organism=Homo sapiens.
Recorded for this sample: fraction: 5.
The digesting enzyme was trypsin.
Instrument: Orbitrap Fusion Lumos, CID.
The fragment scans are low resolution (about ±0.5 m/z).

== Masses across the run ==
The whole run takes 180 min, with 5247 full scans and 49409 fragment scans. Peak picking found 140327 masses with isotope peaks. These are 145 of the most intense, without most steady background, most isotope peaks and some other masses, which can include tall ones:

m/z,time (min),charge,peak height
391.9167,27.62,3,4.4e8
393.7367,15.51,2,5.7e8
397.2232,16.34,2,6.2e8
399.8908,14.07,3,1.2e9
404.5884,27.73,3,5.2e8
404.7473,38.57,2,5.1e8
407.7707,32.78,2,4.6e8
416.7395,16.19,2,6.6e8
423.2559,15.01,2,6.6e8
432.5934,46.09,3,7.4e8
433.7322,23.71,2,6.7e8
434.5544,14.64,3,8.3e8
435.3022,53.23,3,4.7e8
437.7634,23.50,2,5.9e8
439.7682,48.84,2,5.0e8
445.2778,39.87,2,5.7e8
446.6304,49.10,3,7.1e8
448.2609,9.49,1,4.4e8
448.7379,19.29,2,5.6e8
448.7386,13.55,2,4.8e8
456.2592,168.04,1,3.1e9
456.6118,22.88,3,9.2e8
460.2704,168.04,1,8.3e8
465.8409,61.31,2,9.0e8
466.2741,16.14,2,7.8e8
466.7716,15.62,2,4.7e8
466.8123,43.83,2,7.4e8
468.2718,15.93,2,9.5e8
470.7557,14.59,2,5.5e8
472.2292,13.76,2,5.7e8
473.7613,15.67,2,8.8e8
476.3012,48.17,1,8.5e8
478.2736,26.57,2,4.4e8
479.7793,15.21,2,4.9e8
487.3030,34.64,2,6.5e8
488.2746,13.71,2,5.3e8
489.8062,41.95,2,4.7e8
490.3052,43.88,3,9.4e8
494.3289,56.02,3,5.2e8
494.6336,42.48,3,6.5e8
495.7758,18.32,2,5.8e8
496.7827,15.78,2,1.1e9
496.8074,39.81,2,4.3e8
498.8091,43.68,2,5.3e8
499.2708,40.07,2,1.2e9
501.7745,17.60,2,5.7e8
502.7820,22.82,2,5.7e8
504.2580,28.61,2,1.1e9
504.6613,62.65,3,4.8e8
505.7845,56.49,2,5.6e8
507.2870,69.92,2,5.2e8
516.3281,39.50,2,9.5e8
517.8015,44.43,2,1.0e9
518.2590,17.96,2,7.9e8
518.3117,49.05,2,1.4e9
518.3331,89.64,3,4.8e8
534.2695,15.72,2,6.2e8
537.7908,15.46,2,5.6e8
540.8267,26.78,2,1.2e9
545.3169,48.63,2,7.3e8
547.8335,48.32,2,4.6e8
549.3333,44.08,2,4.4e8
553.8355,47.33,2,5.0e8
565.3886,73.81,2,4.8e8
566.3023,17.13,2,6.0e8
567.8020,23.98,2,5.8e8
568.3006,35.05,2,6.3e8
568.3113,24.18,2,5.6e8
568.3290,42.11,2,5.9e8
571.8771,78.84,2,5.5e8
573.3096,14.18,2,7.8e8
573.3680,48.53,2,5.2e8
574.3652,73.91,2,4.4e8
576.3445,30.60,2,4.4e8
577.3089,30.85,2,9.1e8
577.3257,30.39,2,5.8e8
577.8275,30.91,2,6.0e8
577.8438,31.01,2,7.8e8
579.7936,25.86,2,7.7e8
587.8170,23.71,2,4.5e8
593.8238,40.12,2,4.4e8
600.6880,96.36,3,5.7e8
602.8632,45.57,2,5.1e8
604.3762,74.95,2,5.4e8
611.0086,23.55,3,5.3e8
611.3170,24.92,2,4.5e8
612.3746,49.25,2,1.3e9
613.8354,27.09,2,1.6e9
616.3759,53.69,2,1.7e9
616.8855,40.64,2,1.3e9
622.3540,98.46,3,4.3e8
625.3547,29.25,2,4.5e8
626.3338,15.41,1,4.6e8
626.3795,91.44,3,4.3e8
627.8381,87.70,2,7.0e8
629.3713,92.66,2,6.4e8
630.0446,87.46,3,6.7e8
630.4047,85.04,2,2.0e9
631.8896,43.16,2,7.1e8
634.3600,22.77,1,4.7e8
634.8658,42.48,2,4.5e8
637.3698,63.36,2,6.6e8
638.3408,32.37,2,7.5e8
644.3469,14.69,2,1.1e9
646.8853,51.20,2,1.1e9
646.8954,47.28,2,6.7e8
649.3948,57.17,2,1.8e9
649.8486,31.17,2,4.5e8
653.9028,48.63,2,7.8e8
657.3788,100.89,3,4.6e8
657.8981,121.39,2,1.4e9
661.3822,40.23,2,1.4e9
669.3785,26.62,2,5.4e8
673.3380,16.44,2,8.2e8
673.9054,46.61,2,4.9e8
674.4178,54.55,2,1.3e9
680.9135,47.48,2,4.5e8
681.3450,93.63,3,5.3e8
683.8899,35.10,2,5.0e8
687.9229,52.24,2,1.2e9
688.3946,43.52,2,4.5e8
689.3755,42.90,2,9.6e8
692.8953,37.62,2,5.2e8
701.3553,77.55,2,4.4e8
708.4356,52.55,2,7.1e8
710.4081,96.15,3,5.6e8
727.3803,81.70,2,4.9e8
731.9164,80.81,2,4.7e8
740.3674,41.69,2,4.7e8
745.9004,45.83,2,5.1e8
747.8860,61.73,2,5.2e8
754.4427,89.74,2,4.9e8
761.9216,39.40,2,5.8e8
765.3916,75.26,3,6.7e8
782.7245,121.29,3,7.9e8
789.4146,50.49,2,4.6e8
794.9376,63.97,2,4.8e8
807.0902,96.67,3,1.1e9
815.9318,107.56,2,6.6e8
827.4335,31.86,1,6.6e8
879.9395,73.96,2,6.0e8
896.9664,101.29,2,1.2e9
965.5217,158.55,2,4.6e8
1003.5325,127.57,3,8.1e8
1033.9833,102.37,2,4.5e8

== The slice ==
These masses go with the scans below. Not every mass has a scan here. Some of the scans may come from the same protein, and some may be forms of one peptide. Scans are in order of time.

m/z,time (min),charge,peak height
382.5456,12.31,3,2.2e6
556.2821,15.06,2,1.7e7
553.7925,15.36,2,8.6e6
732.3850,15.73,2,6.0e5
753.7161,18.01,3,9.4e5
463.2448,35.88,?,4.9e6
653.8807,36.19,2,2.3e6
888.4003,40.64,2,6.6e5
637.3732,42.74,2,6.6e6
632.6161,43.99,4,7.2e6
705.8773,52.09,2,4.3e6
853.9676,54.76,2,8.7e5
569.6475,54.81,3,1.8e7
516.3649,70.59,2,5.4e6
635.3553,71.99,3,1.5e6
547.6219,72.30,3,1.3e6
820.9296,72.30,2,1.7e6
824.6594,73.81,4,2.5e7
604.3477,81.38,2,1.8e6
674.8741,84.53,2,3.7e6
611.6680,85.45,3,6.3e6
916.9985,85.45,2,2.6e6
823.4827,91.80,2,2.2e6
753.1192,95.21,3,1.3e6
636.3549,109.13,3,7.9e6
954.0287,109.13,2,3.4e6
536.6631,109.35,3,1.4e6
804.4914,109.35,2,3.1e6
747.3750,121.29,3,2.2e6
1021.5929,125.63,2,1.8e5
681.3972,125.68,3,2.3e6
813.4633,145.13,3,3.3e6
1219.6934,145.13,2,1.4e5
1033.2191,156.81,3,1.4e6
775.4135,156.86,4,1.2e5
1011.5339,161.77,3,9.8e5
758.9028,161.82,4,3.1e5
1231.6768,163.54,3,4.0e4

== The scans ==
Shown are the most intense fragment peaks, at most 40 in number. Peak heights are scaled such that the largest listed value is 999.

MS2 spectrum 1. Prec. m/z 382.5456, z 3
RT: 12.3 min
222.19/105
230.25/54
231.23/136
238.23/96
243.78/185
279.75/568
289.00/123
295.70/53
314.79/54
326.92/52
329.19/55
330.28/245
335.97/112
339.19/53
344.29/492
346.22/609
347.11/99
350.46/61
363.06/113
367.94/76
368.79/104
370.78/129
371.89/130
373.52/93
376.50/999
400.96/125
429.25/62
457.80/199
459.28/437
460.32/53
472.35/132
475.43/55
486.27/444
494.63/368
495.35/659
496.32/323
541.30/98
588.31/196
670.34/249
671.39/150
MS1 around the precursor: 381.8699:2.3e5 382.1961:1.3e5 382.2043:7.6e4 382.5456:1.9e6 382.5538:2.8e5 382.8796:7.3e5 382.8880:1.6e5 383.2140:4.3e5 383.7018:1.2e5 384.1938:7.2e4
Leading candidate: (+229.16)-GRDELGGGR [secure]
Annotation: 376.50 (p-H2O^3+); 346.22 (y4); 279.75 (b3^2+); 344.29 (b4^2+); 486.27 (b8^2+); 459.28 (y5); 457.80 (b7^2+); 588.31 (y6); 400.96 (b5^2+); 289.00 (y3); 222.19 (b2^2+); 541.30 (b3-NH3); 429.25 (b6^2+); 329.19 (y4-NH3); 230.25 (y5^2+); 460.32 (y5 iso1)

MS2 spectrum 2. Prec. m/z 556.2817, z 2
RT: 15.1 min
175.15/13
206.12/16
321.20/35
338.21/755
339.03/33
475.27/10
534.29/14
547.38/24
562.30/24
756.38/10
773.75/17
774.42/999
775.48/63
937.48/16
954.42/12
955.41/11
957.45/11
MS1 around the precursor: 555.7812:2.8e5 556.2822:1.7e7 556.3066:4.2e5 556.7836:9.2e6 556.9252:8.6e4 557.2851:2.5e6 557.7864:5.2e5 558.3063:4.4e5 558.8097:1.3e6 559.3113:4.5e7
Leading candidate: (+229.16)-GTSSPDYR [secure]
Annotation: 774.42 (b6); 338.21 (y2); 775.48 (b6 iso1); 321.20 (y2-NH3); 562.30 (b4); 547.38 (p-H2O^2+); 937.48 (b7); 175.15 (y1); 475.27 (b3); 756.38 (b6-H2O)

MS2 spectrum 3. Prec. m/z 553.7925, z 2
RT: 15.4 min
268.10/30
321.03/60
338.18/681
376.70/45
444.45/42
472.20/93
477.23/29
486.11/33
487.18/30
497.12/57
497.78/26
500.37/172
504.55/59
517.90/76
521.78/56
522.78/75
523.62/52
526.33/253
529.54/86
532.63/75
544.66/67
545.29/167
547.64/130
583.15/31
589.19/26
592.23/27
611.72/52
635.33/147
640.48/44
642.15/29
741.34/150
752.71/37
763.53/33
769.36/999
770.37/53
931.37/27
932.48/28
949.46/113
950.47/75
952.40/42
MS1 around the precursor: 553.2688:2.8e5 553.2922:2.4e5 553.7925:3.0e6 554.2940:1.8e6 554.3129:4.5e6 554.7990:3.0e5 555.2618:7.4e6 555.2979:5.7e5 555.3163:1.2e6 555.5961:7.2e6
Leading candidate: (+229.16)-NQPAEYR [probable]
Annotation: 769.36 (b5); 338.18 (y2); 741.34 (a5); 635.33 (y5); 472.20 (b2); 770.37 (b5 iso1); 640.48 (b4); 932.48 (b6)

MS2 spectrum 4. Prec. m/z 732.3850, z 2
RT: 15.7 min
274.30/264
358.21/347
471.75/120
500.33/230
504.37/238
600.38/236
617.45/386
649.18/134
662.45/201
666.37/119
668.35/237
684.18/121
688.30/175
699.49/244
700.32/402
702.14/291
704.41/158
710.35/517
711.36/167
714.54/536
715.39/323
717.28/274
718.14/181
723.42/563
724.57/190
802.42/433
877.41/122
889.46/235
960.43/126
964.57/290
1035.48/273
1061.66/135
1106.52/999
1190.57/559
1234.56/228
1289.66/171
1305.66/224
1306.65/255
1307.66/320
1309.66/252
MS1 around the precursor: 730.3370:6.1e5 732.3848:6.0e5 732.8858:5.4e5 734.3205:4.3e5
Leading candidate: (+229.16)-QAASSQSATEVR [secure]
Annotation: 1106.52 (y11); 723.42 (p-H2O^2+); 1190.57 (b10); 802.42 (b6); 358.21 (b1); 964.57 (y9); 1035.48 (y10); 274.30 (y2); 504.37 (y4); 889.46 (b7); 500.33 (b3); 662.45 (y6); 1289.66 (b11); 1061.66 (b9); 960.43 (b8); 877.41 (y8)

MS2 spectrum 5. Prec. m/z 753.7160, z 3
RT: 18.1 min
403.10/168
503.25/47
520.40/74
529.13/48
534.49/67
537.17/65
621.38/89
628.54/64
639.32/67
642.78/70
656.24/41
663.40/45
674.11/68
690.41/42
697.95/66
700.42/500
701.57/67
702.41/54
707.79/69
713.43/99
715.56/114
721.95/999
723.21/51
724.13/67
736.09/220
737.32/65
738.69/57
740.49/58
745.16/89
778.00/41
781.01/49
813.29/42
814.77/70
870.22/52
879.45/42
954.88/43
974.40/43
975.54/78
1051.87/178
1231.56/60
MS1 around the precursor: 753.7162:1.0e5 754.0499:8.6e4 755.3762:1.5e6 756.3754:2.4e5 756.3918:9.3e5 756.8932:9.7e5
Leading candidate: (+229.16)-SGEQAEGSPGGPGDSQGRK(+229.16) [probable]
Annotation: 700.42 (y4-NH3); 403.10 (y5^2+); 975.54 (b8); 701.57 (y4-NH3 iso1); 503.25 (b3)

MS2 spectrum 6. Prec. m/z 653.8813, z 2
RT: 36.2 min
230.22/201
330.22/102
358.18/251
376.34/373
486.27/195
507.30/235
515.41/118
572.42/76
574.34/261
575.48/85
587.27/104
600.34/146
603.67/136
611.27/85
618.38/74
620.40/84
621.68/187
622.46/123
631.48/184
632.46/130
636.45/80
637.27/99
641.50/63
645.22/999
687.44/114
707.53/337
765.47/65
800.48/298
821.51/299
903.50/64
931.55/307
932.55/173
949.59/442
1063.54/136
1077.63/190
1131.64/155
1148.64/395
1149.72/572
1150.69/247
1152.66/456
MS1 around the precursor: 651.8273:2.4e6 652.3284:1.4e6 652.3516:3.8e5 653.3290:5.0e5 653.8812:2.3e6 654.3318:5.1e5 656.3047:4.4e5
Leading candidate: (+229.16)-QQNSLMK(+229.16) [secure]
Annotation: 645.22 (p-H2O^2+); 949.59 (y6); 376.34 (y1); 707.53 (y4); 931.55 (b6); 821.51 (y5); 800.48 (b5); 358.18 (b1); 507.30 (y2); 486.27 (b2); 600.34 (b3); 687.44 (b4); 330.22 (a1); 620.40 (y3); 572.42 (a3); 903.50 (a6)

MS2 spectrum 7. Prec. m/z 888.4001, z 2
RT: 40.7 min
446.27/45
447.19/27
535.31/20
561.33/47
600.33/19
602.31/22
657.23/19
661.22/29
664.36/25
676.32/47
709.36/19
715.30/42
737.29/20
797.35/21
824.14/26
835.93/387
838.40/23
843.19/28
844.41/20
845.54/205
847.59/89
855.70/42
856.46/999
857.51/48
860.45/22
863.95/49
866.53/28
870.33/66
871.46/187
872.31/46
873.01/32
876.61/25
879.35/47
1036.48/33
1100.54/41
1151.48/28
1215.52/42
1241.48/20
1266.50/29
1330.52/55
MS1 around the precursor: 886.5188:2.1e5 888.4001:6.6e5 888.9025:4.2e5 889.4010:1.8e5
Leading candidate: (+229.16)-GSSFEM(+15.99)TDDDSAIR [probable]
Annotation: 856.46 (a6); 1330.52 (b10); 879.35 (p-H2O^2+); 676.32 (y6); 561.33 (y5); 446.27 (y4); 1215.52 (b9); 1100.54 (b8); 866.53 (b6-H2O); 1151.48 (y10-NH3); 737.29 (b5); 709.36 (a5)

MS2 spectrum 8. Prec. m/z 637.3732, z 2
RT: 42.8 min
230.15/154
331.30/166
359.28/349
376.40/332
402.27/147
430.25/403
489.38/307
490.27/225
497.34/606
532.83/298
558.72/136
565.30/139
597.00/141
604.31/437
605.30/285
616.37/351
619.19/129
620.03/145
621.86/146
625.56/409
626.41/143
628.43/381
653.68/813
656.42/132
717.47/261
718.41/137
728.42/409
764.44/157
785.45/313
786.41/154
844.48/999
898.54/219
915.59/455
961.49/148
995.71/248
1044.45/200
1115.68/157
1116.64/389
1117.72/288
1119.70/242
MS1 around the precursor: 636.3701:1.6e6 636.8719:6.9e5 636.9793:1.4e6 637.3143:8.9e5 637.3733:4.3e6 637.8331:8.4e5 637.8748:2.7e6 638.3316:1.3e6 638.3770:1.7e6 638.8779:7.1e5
Leading candidate: (+229.16)-EAPEELK(+229.16) [probable]
Annotation: 844.48 (y5); 915.59 (y6); 430.25 (b2); 628.43 (p-H2O^2+); 359.28 (b1); 376.40 (y1); 785.45 (b5); 489.38 (y2); 898.54 (b6); 331.30 (a1); 786.41 (b5 iso1); 402.27 (a2); 656.42 (b4)

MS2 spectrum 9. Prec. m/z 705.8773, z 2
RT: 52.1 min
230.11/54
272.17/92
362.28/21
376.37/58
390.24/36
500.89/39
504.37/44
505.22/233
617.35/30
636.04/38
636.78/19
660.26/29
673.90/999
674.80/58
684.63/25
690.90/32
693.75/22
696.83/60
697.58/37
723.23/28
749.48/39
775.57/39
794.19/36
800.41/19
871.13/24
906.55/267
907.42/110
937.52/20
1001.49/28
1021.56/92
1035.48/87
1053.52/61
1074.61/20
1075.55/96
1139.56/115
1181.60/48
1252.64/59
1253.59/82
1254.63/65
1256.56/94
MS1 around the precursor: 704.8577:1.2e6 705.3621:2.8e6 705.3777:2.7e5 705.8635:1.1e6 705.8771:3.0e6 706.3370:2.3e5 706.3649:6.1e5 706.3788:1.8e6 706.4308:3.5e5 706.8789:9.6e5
Leading candidate: (+229.16)-C(+57.02)DMSALQK(+229.16) [secure]
Annotation: 906.55 (y6); 505.22 (b2); 1021.56 (y7); 1035.48 (b7); 696.83 (p-H2O^2+); 376.37 (y1); 504.37 (y2); 775.57 (y5); 390.24 (b1); 617.35 (y3); 723.23 (b4); 362.28 (a1)

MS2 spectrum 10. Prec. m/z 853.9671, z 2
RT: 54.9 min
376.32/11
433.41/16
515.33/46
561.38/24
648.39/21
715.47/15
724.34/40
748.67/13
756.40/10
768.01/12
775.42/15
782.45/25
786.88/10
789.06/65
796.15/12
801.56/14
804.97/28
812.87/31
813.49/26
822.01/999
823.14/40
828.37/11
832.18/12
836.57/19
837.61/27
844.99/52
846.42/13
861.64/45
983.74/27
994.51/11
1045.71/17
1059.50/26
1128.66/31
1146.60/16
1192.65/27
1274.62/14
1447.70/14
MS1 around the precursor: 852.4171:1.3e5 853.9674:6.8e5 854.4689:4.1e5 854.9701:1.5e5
Leading candidate: (+229.16)-VADM(+15.99)ALHYANK(+229.16) [secure]
Annotation: 844.99 (p-H2O^2+); 515.33 (b3); 861.64 (y5); 724.34 (y4); 1128.66 (b8-H2O); 1192.65 (y8); 983.74 (b7); 561.38 (y3); 1146.60 (b8); 376.32 (y1)

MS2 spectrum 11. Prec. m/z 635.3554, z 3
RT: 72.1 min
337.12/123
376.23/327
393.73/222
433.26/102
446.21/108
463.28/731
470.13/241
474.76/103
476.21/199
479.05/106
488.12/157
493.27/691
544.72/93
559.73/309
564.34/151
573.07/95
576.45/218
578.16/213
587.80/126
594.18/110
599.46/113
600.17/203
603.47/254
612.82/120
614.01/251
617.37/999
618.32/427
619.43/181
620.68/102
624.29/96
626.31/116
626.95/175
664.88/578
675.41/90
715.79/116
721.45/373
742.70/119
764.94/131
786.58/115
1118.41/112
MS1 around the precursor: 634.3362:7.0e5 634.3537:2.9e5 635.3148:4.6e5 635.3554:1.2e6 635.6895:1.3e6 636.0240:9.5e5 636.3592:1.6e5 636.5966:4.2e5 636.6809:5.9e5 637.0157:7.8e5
Leading candidate: (+229.16)-SHYLADSDPLISK(+229.16) [probable]
Annotation: 617.37 (b3); 463.28 (y2); 493.27 (b7-H2O^2+); 664.88 (b10^2+); 618.32 (b3 iso1); 721.45 (b11^2+); 376.23 (y1); 559.73 (b8^2+); 393.73 (y5^2+); 576.45 (y3); 764.94 (b12^2+); 587.80 (y9^2+); 786.58 (y5); 599.46 (b9-H2O^2+ or b3-H2O); 1118.41 (b8); 446.21 (y2-NH3)

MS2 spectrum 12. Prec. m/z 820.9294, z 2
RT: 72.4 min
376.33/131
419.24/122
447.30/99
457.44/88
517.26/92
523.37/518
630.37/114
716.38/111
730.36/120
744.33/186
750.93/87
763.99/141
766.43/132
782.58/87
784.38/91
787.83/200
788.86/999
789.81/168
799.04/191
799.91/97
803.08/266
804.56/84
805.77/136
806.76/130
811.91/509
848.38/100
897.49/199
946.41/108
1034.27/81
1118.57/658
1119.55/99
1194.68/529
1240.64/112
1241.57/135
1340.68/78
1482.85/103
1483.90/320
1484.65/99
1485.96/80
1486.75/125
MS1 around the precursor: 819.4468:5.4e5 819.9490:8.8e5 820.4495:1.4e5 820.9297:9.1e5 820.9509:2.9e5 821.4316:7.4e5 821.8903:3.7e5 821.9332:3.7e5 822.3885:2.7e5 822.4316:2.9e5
Leading candidate: (+229.16)-GC(+57.02)PTVMAGDFK(+229.16) [secure]
Annotation: 1118.57 (b9); 1194.68 (y9); 523.37 (y2); 811.91 (p-H2O^2+); 897.49 (y6); 744.33 (b5); 766.43 (y5); 376.33 (y1); 419.24 (a2); 716.38 (a5); 946.41 (b7); 447.30 (b2); 1119.55 (b9 iso1)

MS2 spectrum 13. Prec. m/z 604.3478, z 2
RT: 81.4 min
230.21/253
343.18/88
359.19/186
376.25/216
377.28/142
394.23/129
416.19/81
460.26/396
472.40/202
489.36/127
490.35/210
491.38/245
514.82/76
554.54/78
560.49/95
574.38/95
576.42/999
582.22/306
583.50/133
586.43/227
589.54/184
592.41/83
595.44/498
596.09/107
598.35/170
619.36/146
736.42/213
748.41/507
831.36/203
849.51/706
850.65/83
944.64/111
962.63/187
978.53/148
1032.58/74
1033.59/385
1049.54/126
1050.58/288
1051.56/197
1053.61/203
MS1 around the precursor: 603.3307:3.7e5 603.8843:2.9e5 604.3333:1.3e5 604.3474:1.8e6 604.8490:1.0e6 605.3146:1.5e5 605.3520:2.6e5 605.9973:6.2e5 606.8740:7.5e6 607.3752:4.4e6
Leading candidate: (+229.16)-ELFETIAR [probable]
Annotation: 849.51 (y7); 748.41 (b4); 595.44 (p-H2O^2+); 460.26 (y4); 1033.59 (b7); 736.42 (y6); 831.36 (b5-H2O); 472.40 (b2); 962.63 (b6); 359.19 (b1 or y3); 619.36 (b3); 944.64 (b6-H2O); 850.65 (y7 iso1)

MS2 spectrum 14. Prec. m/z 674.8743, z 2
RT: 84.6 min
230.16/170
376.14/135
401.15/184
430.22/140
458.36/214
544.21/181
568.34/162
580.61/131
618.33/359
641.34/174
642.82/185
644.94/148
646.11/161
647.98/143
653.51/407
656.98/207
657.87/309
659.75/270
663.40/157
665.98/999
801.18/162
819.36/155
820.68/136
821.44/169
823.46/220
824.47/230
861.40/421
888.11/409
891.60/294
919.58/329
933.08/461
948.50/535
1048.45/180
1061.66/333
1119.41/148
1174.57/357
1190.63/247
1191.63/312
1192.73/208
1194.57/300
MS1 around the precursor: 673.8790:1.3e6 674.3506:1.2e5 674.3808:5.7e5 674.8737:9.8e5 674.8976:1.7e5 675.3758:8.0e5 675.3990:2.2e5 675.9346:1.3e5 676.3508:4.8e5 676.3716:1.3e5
Leading candidate: (+229.16)-AENFQELLR [secure]
Annotation: 665.98 (p-H2O^2+); 948.50 (b6); 1174.57 (b8); 1061.66 (b7); 919.58 (y7); 401.15 (y3); 544.21 (b3); 1048.45 (y8); 641.34 (y5-NH3); 819.36 (b5); 430.22 (b2)

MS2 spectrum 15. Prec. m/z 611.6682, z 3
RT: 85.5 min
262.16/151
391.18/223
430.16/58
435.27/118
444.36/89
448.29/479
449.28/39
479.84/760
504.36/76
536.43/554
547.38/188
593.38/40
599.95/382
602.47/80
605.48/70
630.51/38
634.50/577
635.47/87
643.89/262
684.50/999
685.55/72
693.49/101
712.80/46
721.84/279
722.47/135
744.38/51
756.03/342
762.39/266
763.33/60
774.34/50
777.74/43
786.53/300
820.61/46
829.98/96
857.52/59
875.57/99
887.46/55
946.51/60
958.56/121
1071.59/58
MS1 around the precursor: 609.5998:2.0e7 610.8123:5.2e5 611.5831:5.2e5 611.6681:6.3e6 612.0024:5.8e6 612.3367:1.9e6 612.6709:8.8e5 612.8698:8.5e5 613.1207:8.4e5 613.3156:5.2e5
Leading candidate: (+229.16)-SDVVGSLALQSVGESR [secure]
Annotation: 684.50 (b12-H2O^2+); 479.84 (b8^2+); 634.50 (y6); 536.43 (b9^2+); 448.29 (y4); 786.53 (b14^2+); 721.84 (b13^2+); 762.39 (y7); 643.89 (b11^2+); 391.18 (y3); 547.38 (y5); 262.16 (y2); 958.56 (b8); 693.49 (b12^2+); 875.57 (y8); 829.98 (b15^2+); 444.36 (b7^2+); 635.47 (y6 iso1); 763.33 (y7 iso1); 946.51 (y9); 857.52 (y8-H2O); 1071.59 (b9); 430.16 (y4-H2O); 887.46 (b7); 744.38 (y7-H2O); 774.34 (b6); 593.38 (y12-H2O^2+); 449.28 (y4 iso1); 630.51 (b4)

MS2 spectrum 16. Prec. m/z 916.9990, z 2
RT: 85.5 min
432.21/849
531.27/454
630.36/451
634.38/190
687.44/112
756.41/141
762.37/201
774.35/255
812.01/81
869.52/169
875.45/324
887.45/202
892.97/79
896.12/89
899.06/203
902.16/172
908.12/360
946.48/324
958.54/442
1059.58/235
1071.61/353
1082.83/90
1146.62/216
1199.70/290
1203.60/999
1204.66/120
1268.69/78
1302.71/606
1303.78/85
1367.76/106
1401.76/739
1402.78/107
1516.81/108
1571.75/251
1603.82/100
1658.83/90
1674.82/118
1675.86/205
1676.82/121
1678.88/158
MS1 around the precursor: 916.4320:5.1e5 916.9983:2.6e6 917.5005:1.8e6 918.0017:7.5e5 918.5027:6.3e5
The same neutral mass as scan 15, at another charge and at about the same time. Recurring here: scan 15's b6, b7, b8, b9, y6, y7, y8 and y9.
Leading candidate: (+229.16)-SDVVGSLALQSVGESR [secure]
Annotation: 1203.60 (y12); 432.21 (b2); 1401.76 (y14); 1302.71 (y13); 531.27 (b3); 630.36 (b4); 958.54 (b8); 908.12 (p-H2O^2+); 1071.61 (b9); 946.48 (y9); 875.45 (y8); 1199.70 (b10); 774.35 (b6); 1571.75 (b14); 1059.58 (y10); 1146.62 (y11); 887.45 (b7); 762.37 (y7); 634.38 (y6); 869.52 (b7-H2O); 756.41 (b6-H2O); 1204.66 (y12 iso1); 687.44 (b5); 1516.81 (y15); 1402.78 (y14 iso1); 1367.76 (b12-H2O); 1658.83 (b15); 1303.78 (y13 iso1); 1268.69 (b11-H2O)

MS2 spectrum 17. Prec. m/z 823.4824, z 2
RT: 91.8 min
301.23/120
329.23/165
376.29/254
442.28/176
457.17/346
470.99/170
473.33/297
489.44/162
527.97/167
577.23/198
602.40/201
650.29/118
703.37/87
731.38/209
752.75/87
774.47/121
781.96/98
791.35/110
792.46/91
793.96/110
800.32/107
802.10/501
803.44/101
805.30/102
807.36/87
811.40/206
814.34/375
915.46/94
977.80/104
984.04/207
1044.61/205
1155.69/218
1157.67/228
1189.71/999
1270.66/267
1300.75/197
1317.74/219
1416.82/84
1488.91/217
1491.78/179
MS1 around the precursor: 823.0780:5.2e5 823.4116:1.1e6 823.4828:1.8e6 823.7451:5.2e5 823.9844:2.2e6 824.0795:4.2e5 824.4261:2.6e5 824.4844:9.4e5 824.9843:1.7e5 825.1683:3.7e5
Leading candidate: (+229.16)-VQPMTEELLK(+229.16) [secure]
Annotation: 1189.71 (y8); 814.34 (p-H2O^2+); 457.17 (b2); 1270.66 (b9); 376.29 (y1); 1157.67 (b8); 1317.74 (y9); 731.38 (y4); 1044.61 (b7); 602.40 (y3); 1300.75 (y9-NH3); 329.23 (b1); 489.44 (y2); 301.23 (a1); 915.46 (b6)

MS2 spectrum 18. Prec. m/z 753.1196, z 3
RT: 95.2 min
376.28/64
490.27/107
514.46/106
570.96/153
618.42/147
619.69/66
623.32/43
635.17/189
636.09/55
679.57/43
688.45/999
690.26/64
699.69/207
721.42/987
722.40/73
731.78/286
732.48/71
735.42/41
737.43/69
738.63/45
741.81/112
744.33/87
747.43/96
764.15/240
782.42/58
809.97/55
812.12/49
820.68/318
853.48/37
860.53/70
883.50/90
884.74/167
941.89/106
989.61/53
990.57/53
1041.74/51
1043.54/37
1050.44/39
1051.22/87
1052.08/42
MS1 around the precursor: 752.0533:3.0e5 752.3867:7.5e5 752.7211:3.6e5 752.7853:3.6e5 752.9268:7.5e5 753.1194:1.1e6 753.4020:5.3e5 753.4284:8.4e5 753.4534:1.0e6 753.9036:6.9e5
Leading candidate: (+229.16)-K(+229.16)ALQQLQEELQNK(+229.16) [secure]
Annotation: 820.68 (b10^2+); 764.15 (b9^2+); 699.69 (b8^2+); 635.17 (b7^2+); 884.74 (b11^2+); 570.96 (b6^2+); 618.42 (y3); 490.27 (y2); 514.46 (b5^2+); 941.89 (b12^2+); 747.43 (p-H2O^3+); 744.33 (y10^2+); 860.53 (y5); 376.28 (y1); 989.61 (y6)

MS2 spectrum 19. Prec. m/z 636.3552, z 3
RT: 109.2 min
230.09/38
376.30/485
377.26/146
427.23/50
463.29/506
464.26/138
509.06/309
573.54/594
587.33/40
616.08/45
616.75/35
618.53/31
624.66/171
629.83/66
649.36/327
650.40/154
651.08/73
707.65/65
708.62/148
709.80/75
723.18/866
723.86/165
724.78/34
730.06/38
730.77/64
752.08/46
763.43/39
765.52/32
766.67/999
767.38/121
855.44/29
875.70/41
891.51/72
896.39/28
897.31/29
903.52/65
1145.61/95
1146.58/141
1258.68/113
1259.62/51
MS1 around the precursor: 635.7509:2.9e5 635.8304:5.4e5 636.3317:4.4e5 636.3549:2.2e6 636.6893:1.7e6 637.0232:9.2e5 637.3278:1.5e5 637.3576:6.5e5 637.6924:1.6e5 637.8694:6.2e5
Leading candidate: (+229.16)-TTAGDIDIELWSK(+229.16) [secure]
Annotation: 766.67 (b12^2+); 723.18 (b11^2+); 573.54 (b9^2+); 463.29 (y2); 376.30 (y1); 649.36 (y3); 509.06 (b8^2+); 650.40 (y3 iso1); 377.26 (y1 iso1); 464.26 (y2 iso1); 1258.68 (b10); 1145.61 (b9); 891.51 (y5); 629.83 (b10^2+); 903.52 (b7); 1259.62 (b10 iso1); 616.75 (y8^2+)

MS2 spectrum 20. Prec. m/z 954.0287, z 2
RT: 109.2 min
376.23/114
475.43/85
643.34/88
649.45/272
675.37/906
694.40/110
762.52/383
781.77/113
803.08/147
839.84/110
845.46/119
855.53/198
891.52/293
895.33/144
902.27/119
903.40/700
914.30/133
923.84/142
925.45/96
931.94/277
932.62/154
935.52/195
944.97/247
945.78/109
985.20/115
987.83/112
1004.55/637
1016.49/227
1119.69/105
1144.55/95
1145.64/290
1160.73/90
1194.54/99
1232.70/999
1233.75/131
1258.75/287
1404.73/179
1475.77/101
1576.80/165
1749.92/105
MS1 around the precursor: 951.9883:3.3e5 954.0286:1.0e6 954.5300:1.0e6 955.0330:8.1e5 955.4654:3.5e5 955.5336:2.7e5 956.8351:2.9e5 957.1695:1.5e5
Same neutral mass as scan 19, at another charge and at about the same time. Shared peaks include that scan's b7, b9, b10, y1, y3 and y5.
Leading candidate: (+229.16)-TTAGDIDIELWSK(+229.16) [secure]
Annotation: 1232.70 (y8); 675.37 (b5); 903.40 (b7); 1004.55 (y6); 762.52 (y4); 891.52 (y5); 1145.64 (b9); 1258.75 (b10); 649.45 (y3); 944.97 (p-H2O^2+); 1016.49 (b8); 1404.73 (y10); 1576.80 (y12); 1233.75 (y8 iso1); 376.23 (y1); 1119.69 (y7); 1475.77 (y11); 475.43 (a3)

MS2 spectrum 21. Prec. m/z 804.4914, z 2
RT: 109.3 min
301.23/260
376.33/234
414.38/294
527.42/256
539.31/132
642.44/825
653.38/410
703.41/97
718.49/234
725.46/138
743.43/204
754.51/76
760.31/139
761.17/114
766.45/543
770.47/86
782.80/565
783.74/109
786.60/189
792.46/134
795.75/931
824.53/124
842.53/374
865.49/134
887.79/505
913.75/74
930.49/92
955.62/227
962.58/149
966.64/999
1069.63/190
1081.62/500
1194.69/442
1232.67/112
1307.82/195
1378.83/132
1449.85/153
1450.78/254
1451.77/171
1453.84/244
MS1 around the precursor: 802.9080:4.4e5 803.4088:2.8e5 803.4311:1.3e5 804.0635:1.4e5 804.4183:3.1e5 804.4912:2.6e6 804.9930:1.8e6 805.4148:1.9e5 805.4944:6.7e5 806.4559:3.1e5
Leading candidate: (+229.16)-AIIDTVINYK(+229.16) [secure]
Annotation: 966.64 (y6); 795.75 (p-H2O^2+); 642.44 (b4); 766.45 (y4); 1081.62 (y7); 1194.69 (y8); 653.38 (y3); 842.53 (b6); 414.38 (b2); 301.23 (b1); 527.42 (b3); 376.33 (y1); 955.62 (b7); 743.43 (b5); 1307.82 (y9); 1069.63 (b8); 725.46 (b5-H2O); 865.49 (y5); 539.31 (y2); 824.53 (b6-H2O); 1232.67 (b9)

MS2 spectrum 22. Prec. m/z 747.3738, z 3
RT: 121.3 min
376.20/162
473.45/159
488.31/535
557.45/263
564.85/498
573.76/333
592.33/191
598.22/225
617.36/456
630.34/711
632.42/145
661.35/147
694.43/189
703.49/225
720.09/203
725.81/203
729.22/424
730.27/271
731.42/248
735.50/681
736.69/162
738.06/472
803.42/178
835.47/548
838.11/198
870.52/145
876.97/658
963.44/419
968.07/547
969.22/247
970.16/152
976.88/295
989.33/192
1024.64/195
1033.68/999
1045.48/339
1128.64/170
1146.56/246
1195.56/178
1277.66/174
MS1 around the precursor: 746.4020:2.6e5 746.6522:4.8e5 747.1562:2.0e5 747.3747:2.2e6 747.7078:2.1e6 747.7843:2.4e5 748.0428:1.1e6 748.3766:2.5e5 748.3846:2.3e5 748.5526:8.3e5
Leading candidate: (+229.16)-DVLSSNEATMQSMESLLR [probable]
Annotation: 1033.68 (b17^2+); 630.34 (b10-H2O^2+); 876.97 (b14^2+); 835.47 (y7); 968.07 (b16-H2O^2+); 488.31 (y4); 564.85 (b9-H2O^2+); 738.06 (b12-H2O^2+); 617.36 (y5); 963.44 (y8); 1045.48 (b8); 573.76 (b9^2+); 976.88 (b16^2+); 557.45 (b3); 1146.56 (b9); 703.49 (b11^2+); 598.22 (y10^2+); 1024.64 (b17-H2O^2+); 694.43 (b11-H2O^2+); 1195.56 (y10); 803.42 (b13-H2O^2+); 1277.66 (b10)

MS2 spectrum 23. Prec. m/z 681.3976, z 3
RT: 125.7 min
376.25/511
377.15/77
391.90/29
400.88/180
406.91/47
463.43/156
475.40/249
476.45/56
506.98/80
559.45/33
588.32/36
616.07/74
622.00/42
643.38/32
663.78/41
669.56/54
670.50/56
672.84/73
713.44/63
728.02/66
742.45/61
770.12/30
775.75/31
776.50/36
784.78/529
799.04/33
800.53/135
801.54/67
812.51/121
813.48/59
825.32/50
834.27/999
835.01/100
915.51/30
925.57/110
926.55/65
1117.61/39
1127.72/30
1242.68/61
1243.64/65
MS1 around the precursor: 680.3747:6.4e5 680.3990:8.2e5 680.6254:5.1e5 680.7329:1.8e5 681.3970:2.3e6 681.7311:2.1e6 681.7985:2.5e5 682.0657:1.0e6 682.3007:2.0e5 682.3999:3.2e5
Leading candidate: (+229.16)-LAGLEVLSDDPDLVK(+229.16) [secure]
Annotation: 834.27 (b14^2+); 784.78 (b13^2+); 376.25 (y1); 475.40 (y2); 400.88 (y5^2+); 463.43 (b7^2+); 800.53 (y5); 812.51 (b6); 925.57 (b7); 377.15 (y1 iso1); 616.07 (y9^2+); 801.54 (y5 iso1); 728.02 (b12^2+); 926.55 (b7 iso1); 713.44 (b5); 1242.68 (b10); 813.48 (b6 iso1); 670.50 (b11^2+); 476.45 (y2 iso1); 622.00 (b10^2+); 1117.61 (y8); 588.32 (y3); 559.45 (y8^2+); 915.51 (y6); 1127.72 (b9)

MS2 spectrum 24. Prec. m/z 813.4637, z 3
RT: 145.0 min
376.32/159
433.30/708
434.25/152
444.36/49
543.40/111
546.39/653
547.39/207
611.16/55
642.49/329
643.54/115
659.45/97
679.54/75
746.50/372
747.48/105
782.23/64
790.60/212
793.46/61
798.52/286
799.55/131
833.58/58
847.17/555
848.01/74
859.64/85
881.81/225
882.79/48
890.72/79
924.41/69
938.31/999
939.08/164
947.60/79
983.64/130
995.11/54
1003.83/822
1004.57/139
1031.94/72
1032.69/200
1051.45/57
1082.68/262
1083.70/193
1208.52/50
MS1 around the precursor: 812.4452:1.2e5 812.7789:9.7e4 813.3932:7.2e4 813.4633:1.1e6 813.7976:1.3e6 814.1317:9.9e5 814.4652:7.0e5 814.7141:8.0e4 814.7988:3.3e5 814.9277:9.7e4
Leading candidate: (+229.16)-ITVVGVGQVGM(+15.99)AC(+47.98)AISILGK(+229.16) [probable]
Annotation: 938.31 (b17-H2O^2+); 1003.83 (b18^2+); 433.30 (y2); 546.39 (y3); 847.17 (b15^2+); 746.50 (y5); 642.49 (b4); 798.52 (b6); 1082.68 (b9); 790.60 (b14^2+); 547.39 (y3 iso1); 1083.70 (b9 iso1); 376.32 (y1); 434.25 (y2 iso1); 799.55 (b6 iso1); 983.64 (b8); 643.54 (b4 iso1); 543.40 (b3); 747.48 (y5 iso1); 659.45 (y4); 859.64 (y6); 679.54 (b12^2+); 1031.94 (b19^2+); 444.36 (b2)

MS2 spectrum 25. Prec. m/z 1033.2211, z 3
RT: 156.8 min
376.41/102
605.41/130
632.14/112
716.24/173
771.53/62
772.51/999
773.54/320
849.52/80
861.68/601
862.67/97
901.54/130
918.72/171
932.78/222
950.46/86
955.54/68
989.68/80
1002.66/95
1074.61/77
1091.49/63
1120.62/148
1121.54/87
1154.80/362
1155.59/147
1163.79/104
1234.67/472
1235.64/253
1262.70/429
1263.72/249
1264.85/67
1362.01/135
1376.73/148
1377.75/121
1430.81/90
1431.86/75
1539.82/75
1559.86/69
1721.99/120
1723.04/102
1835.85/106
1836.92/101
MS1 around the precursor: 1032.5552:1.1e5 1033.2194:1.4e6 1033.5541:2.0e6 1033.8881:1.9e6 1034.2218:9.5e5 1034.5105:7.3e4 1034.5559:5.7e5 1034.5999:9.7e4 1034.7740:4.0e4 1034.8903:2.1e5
Leading candidate: (+229.16)-VFEPFTGLNPVQYNPYTEPLWK(+229.16) [secure]
Annotation: 772.51 (y4); 861.68 (b13^2+); 1234.67 (b9); 1262.70 (y8); 1154.80 (b18-H2O^2+); 773.54 (y4 iso1); 1235.64 (b9 iso1); 1263.72 (y8 iso1); 932.78 (y13^2+); 716.24 (b11^2+); 918.72 (b14^2+); 1120.62 (b8); 1376.73 (y9); 1362.01 (b21^2+); 901.54 (y5); 605.41 (b3); 1377.75 (y9 iso1); 1721.99 (b13); 632.14 (y8^2+); 1835.85 (b14); 1163.79 (b18^2+); 1723.04 (b13 iso1); 376.41 (y1); 1836.92 (b14 iso1); 1002.66 (y6); 1430.81 (b11); 1121.54 (b8 iso1); 950.46 (b6); 989.68 (y14^2+); 849.52 (b5); 1074.61 (y16^2+); 1431.86 (b11 iso1); 1539.82 (y10)

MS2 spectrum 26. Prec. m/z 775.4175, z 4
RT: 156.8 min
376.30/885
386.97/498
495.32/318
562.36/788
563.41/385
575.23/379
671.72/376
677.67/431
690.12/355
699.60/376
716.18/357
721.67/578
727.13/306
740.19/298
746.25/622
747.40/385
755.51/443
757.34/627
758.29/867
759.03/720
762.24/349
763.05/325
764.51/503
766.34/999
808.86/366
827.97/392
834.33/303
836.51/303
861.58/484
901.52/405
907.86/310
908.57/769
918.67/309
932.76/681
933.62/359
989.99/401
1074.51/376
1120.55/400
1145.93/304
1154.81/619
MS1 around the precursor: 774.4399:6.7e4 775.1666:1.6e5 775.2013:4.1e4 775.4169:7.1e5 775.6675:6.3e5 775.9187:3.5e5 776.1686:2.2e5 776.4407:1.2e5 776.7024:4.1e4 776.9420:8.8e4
Leading candidate: (+229.16)-VFEPFTGLNPVQYNPYTEPLWK(+229.16) picked at isotope +1 [probable]
Annotation: 376.30 (y1); 562.36 (y2); 932.76 (y13^2+); 861.58 (b13^2+); 901.52 (y5); 989.99 (y14^2+); 1120.55 (b8); 563.41 (y2 iso1); 1074.51 (y16^2+); 716.18 (b11^2+); 918.67 (b14^2+); 834.33 (y11^2+)

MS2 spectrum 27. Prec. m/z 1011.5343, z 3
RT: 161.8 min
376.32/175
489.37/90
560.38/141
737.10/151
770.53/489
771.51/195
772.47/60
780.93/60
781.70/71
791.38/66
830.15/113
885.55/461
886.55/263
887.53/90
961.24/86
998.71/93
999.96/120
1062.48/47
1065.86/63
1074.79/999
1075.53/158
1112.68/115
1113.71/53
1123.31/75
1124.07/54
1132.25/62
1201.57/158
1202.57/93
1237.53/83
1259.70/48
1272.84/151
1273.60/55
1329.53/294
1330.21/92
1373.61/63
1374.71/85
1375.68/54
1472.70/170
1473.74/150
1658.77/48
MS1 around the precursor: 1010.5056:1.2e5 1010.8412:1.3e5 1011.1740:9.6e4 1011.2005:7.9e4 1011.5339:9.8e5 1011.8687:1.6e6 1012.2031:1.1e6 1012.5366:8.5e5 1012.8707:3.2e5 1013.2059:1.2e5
Leading candidate: (+229.16)-IEDALDDSIGDVWDFNLDPIALK(+229.16) [secure]
Annotation: 1074.79 (b17^2+); 770.53 (y5); 885.55 (y6); 1329.53 (b22^2+); 376.32 (y1); 1472.70 (b12); 1201.57 (b9); 1272.84 (b21^2+); 737.10 (b12^2+); 1473.74 (b12 iso1); 560.38 (y3); 1112.68 (y8); 830.15 (b13^2+); 1202.57 (b9 iso1); 998.71 (y7); 489.37 (y2); 961.24 (b15^2+); 1374.71 (y10); 1237.53 (b20^2+); 1373.61 (b11); 780.93 (y11^2+); 1375.68 (y10 iso1); 1113.71 (y8 iso1); 1259.70 (y9); 1658.77 (b13)

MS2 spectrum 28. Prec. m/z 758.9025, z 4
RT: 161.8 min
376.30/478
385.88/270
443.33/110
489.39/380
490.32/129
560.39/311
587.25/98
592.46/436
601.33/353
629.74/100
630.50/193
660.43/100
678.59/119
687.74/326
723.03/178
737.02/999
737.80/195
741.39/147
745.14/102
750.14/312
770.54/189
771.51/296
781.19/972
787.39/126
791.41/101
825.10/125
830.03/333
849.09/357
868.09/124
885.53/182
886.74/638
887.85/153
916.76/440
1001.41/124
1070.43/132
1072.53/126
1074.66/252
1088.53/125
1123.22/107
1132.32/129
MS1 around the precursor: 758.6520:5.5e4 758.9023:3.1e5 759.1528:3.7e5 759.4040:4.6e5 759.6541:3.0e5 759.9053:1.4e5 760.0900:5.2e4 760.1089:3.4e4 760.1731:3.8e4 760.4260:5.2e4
Same neutral mass as scan 27, at another charge and at about the same time. The peaks in common include scan 27's b12^2+, b13^2+, y1, y2, y3, y5, y6 and y11^2+.
Leading candidate: (+229.16)-IEDALDDSIGDVWDFNLDPIALK(+229.16) [secure]
Annotation: 737.02 (b12^2+); 781.19 (y11^2+); 376.30 (y1); 916.76 (y14^2+); 489.39 (y2); 830.03 (b13^2+); 687.74 (b11^2+); 560.39 (y3); 771.51 (b5); 385.88 (y5^2+); 770.54 (y5); 885.53 (y6); 1132.32 (b18^2+); 490.32 (y2 iso1); 1088.53 (b8); 1001.41 (b7); 678.59 (b11-H2O^2+); 443.33 (y6^2+); 1123.22 (b18-H2O^2+ or y18-NH3^2+); 587.25 (b3)

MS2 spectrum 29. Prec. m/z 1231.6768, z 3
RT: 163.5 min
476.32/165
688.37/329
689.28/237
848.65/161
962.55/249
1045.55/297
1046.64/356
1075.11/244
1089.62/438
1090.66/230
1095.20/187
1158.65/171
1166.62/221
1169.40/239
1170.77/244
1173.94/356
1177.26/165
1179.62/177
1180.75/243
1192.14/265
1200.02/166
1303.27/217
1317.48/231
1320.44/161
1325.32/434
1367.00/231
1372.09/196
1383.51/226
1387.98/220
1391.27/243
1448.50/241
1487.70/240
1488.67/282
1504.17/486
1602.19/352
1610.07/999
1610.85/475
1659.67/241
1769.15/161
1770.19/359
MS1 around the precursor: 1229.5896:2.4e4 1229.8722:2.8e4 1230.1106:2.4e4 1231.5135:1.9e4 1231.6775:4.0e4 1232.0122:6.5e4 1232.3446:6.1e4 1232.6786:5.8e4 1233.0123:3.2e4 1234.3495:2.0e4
Leading candidate: (+229.16)-FVPDLEDIVNFEELVK(+229.16)EEGLAEETLK(+229.16) [probable]
Annotation: 1089.62 (y8); 1173.94 (b16^2+); 688.37 (b4); 1045.55 (b7); 1659.67 (b25^2+); 1487.70 (b22^2+); 1090.66 (y8 iso1); 1387.98 (b20^2+); 1158.65 (b8); 476.32 (b2); 848.65 (y5)

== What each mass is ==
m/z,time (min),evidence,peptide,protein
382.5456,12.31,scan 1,(+229.16)-GRDELGGGR,CDKN1A
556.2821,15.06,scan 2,(+229.16)-GTSSPDYR,TBC1D9B
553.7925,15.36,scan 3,(+229.16)-NQPAEYR,DYNC2H1
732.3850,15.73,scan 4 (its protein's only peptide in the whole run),(+229.16)-QAASSQSATEVR,TEX9 (rests on one peptide)
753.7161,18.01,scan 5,(+229.16)-SGEQAEGSPGGPGDSQGRK(+229.16),CDKN1A
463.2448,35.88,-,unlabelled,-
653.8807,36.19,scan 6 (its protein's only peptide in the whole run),(+229.16)-QQNSLMK(+229.16),DCP2 (rests on one peptide)
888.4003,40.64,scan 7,(+229.16)-GSSFEM(+15.99)TDDDSAIR,DHX30
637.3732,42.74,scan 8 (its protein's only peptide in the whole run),(+229.16)-EAPEELK(+229.16),MED13L (rests on one peptide)
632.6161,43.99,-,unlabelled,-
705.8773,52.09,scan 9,(+229.16)-C(+57.02)DMSALQK(+229.16),SMARCA2
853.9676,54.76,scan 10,(+229.16)-VADM(+15.99)ALHYANK(+229.16),CCT8
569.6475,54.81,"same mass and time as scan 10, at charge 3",(+229.16)-VADM(+15.99)ALHYANK(+229.16),CCT8
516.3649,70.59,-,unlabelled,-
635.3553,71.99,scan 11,(+229.16)-SHYLADSDPLISK(+229.16),ABLIM3
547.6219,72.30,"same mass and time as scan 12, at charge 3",(+229.16)-GC(+57.02)PTVMAGDFK(+229.16),TDRD7
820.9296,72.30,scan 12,(+229.16)-GC(+57.02)PTVMAGDFK(+229.16),TDRD7
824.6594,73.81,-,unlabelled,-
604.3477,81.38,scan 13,(+229.16)-ELFETIAR,DYNC2H1
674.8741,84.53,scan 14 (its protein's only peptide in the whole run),(+229.16)-AENFQELLR,SLX4 (rests on one peptide)
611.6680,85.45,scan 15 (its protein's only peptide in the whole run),(+229.16)-SDVVGSLALQSVGESR,NAB1 (rests on one peptide)
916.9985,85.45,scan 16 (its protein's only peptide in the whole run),(+229.16)-SDVVGSLALQSVGESR,NAB1 (rests on one peptide)
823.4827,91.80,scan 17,(+229.16)-VQPMTEELLK(+229.16),PDE4DIP
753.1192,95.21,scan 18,(+229.16)-K(+229.16)ALQQLQEELQNK(+229.16),PDE4DIP
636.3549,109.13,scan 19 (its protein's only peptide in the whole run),(+229.16)-TTAGDIDIELWSK(+229.16),CWC27 (rests on one peptide)
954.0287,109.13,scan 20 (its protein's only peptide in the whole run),(+229.16)-TTAGDIDIELWSK(+229.16),CWC27 (rests on one peptide)
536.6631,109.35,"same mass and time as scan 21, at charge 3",(+229.16)-AIIDTVINYK(+229.16),SMARCA2
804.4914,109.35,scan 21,(+229.16)-AIIDTVINYK(+229.16),SMARCA2
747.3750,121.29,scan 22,(+229.16)-DVLSSNEATMQSMESLLR,PDE4DIP
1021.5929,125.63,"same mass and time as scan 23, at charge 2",(+229.16)-LAGLEVLSDDPDLVK(+229.16),TDRD7
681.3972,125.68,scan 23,(+229.16)-LAGLEVLSDDPDLVK(+229.16),TDRD7
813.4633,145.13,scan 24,(+229.16)-ITVVGVGQVGM(+15.99)AC(+47.98)AISILGK(+229.16),LDHB
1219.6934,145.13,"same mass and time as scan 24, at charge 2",(+229.16)-ITVVGVGQVGM(+15.99)AC(+47.98)AISILGK(+229.16),LDHB
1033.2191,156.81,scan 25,(+229.16)-VFEPFTGLNPVQYNPYTEPLWK(+229.16),DYNC2H1
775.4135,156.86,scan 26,(+229.16)-VFEPFTGLNPVQYNPYTEPLWK(+229.16) picked at isotope +1,DYNC2H1
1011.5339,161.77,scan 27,(+229.16)-IEDALDDSIGDVWDFNLDPIALK(+229.16),WASHC4
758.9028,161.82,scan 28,(+229.16)-IEDALDDSIGDVWDFNLDPIALK(+229.16),WASHC4
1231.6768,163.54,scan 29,(+229.16)-FVPDLEDIVNFEELVK(+229.16)EEGLAEETLK(+229.16),WASHC4

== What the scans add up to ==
- Scans 1 and 5: 2 peptides of Cyclin-dependent kinase inhibitor 1 (CDKN1A, P38936). These scans cover residues 85-93 and 123-141 of its 164 residues.
- Scans 3, 13, 25 and 26: 3 peptides of Cytoplasmic dynein 2 heavy chain 1 (DYNC2H1, Q8NCM8). These scans cover residues 200-207, 361-382 and 2132-2138 of its 4307 residues.
- Scans 9 and 21: 2 peptides of SWI/SNF-related matrix-associated actin-dependent regulator of chromatin subfamily A member 2 (SMARCA2, P51531). These scans cover residues 968-975 and 1389-1398 of its 1590 residues.
- Scans 12 and 23: 2 peptides of Tudor domain-containing protein 7 (TDRD7, Q8NHU6). These scans cover residues 332-342 and 579-593 of its 1098 residues.
- Scans 17, 18 and 22: 3 peptides of Myomegalin (PDE4DIP, Q5VU43). These scans cover residues 211-220, 402-414 and 525-542 of its 2346 residues.
- Scans 27, 28 and 29: 2 peptides of WASH complex subunit 4 (WASHC4, Q2M389). These scans cover residues 45-67 and 943-968 of its 1173 residues.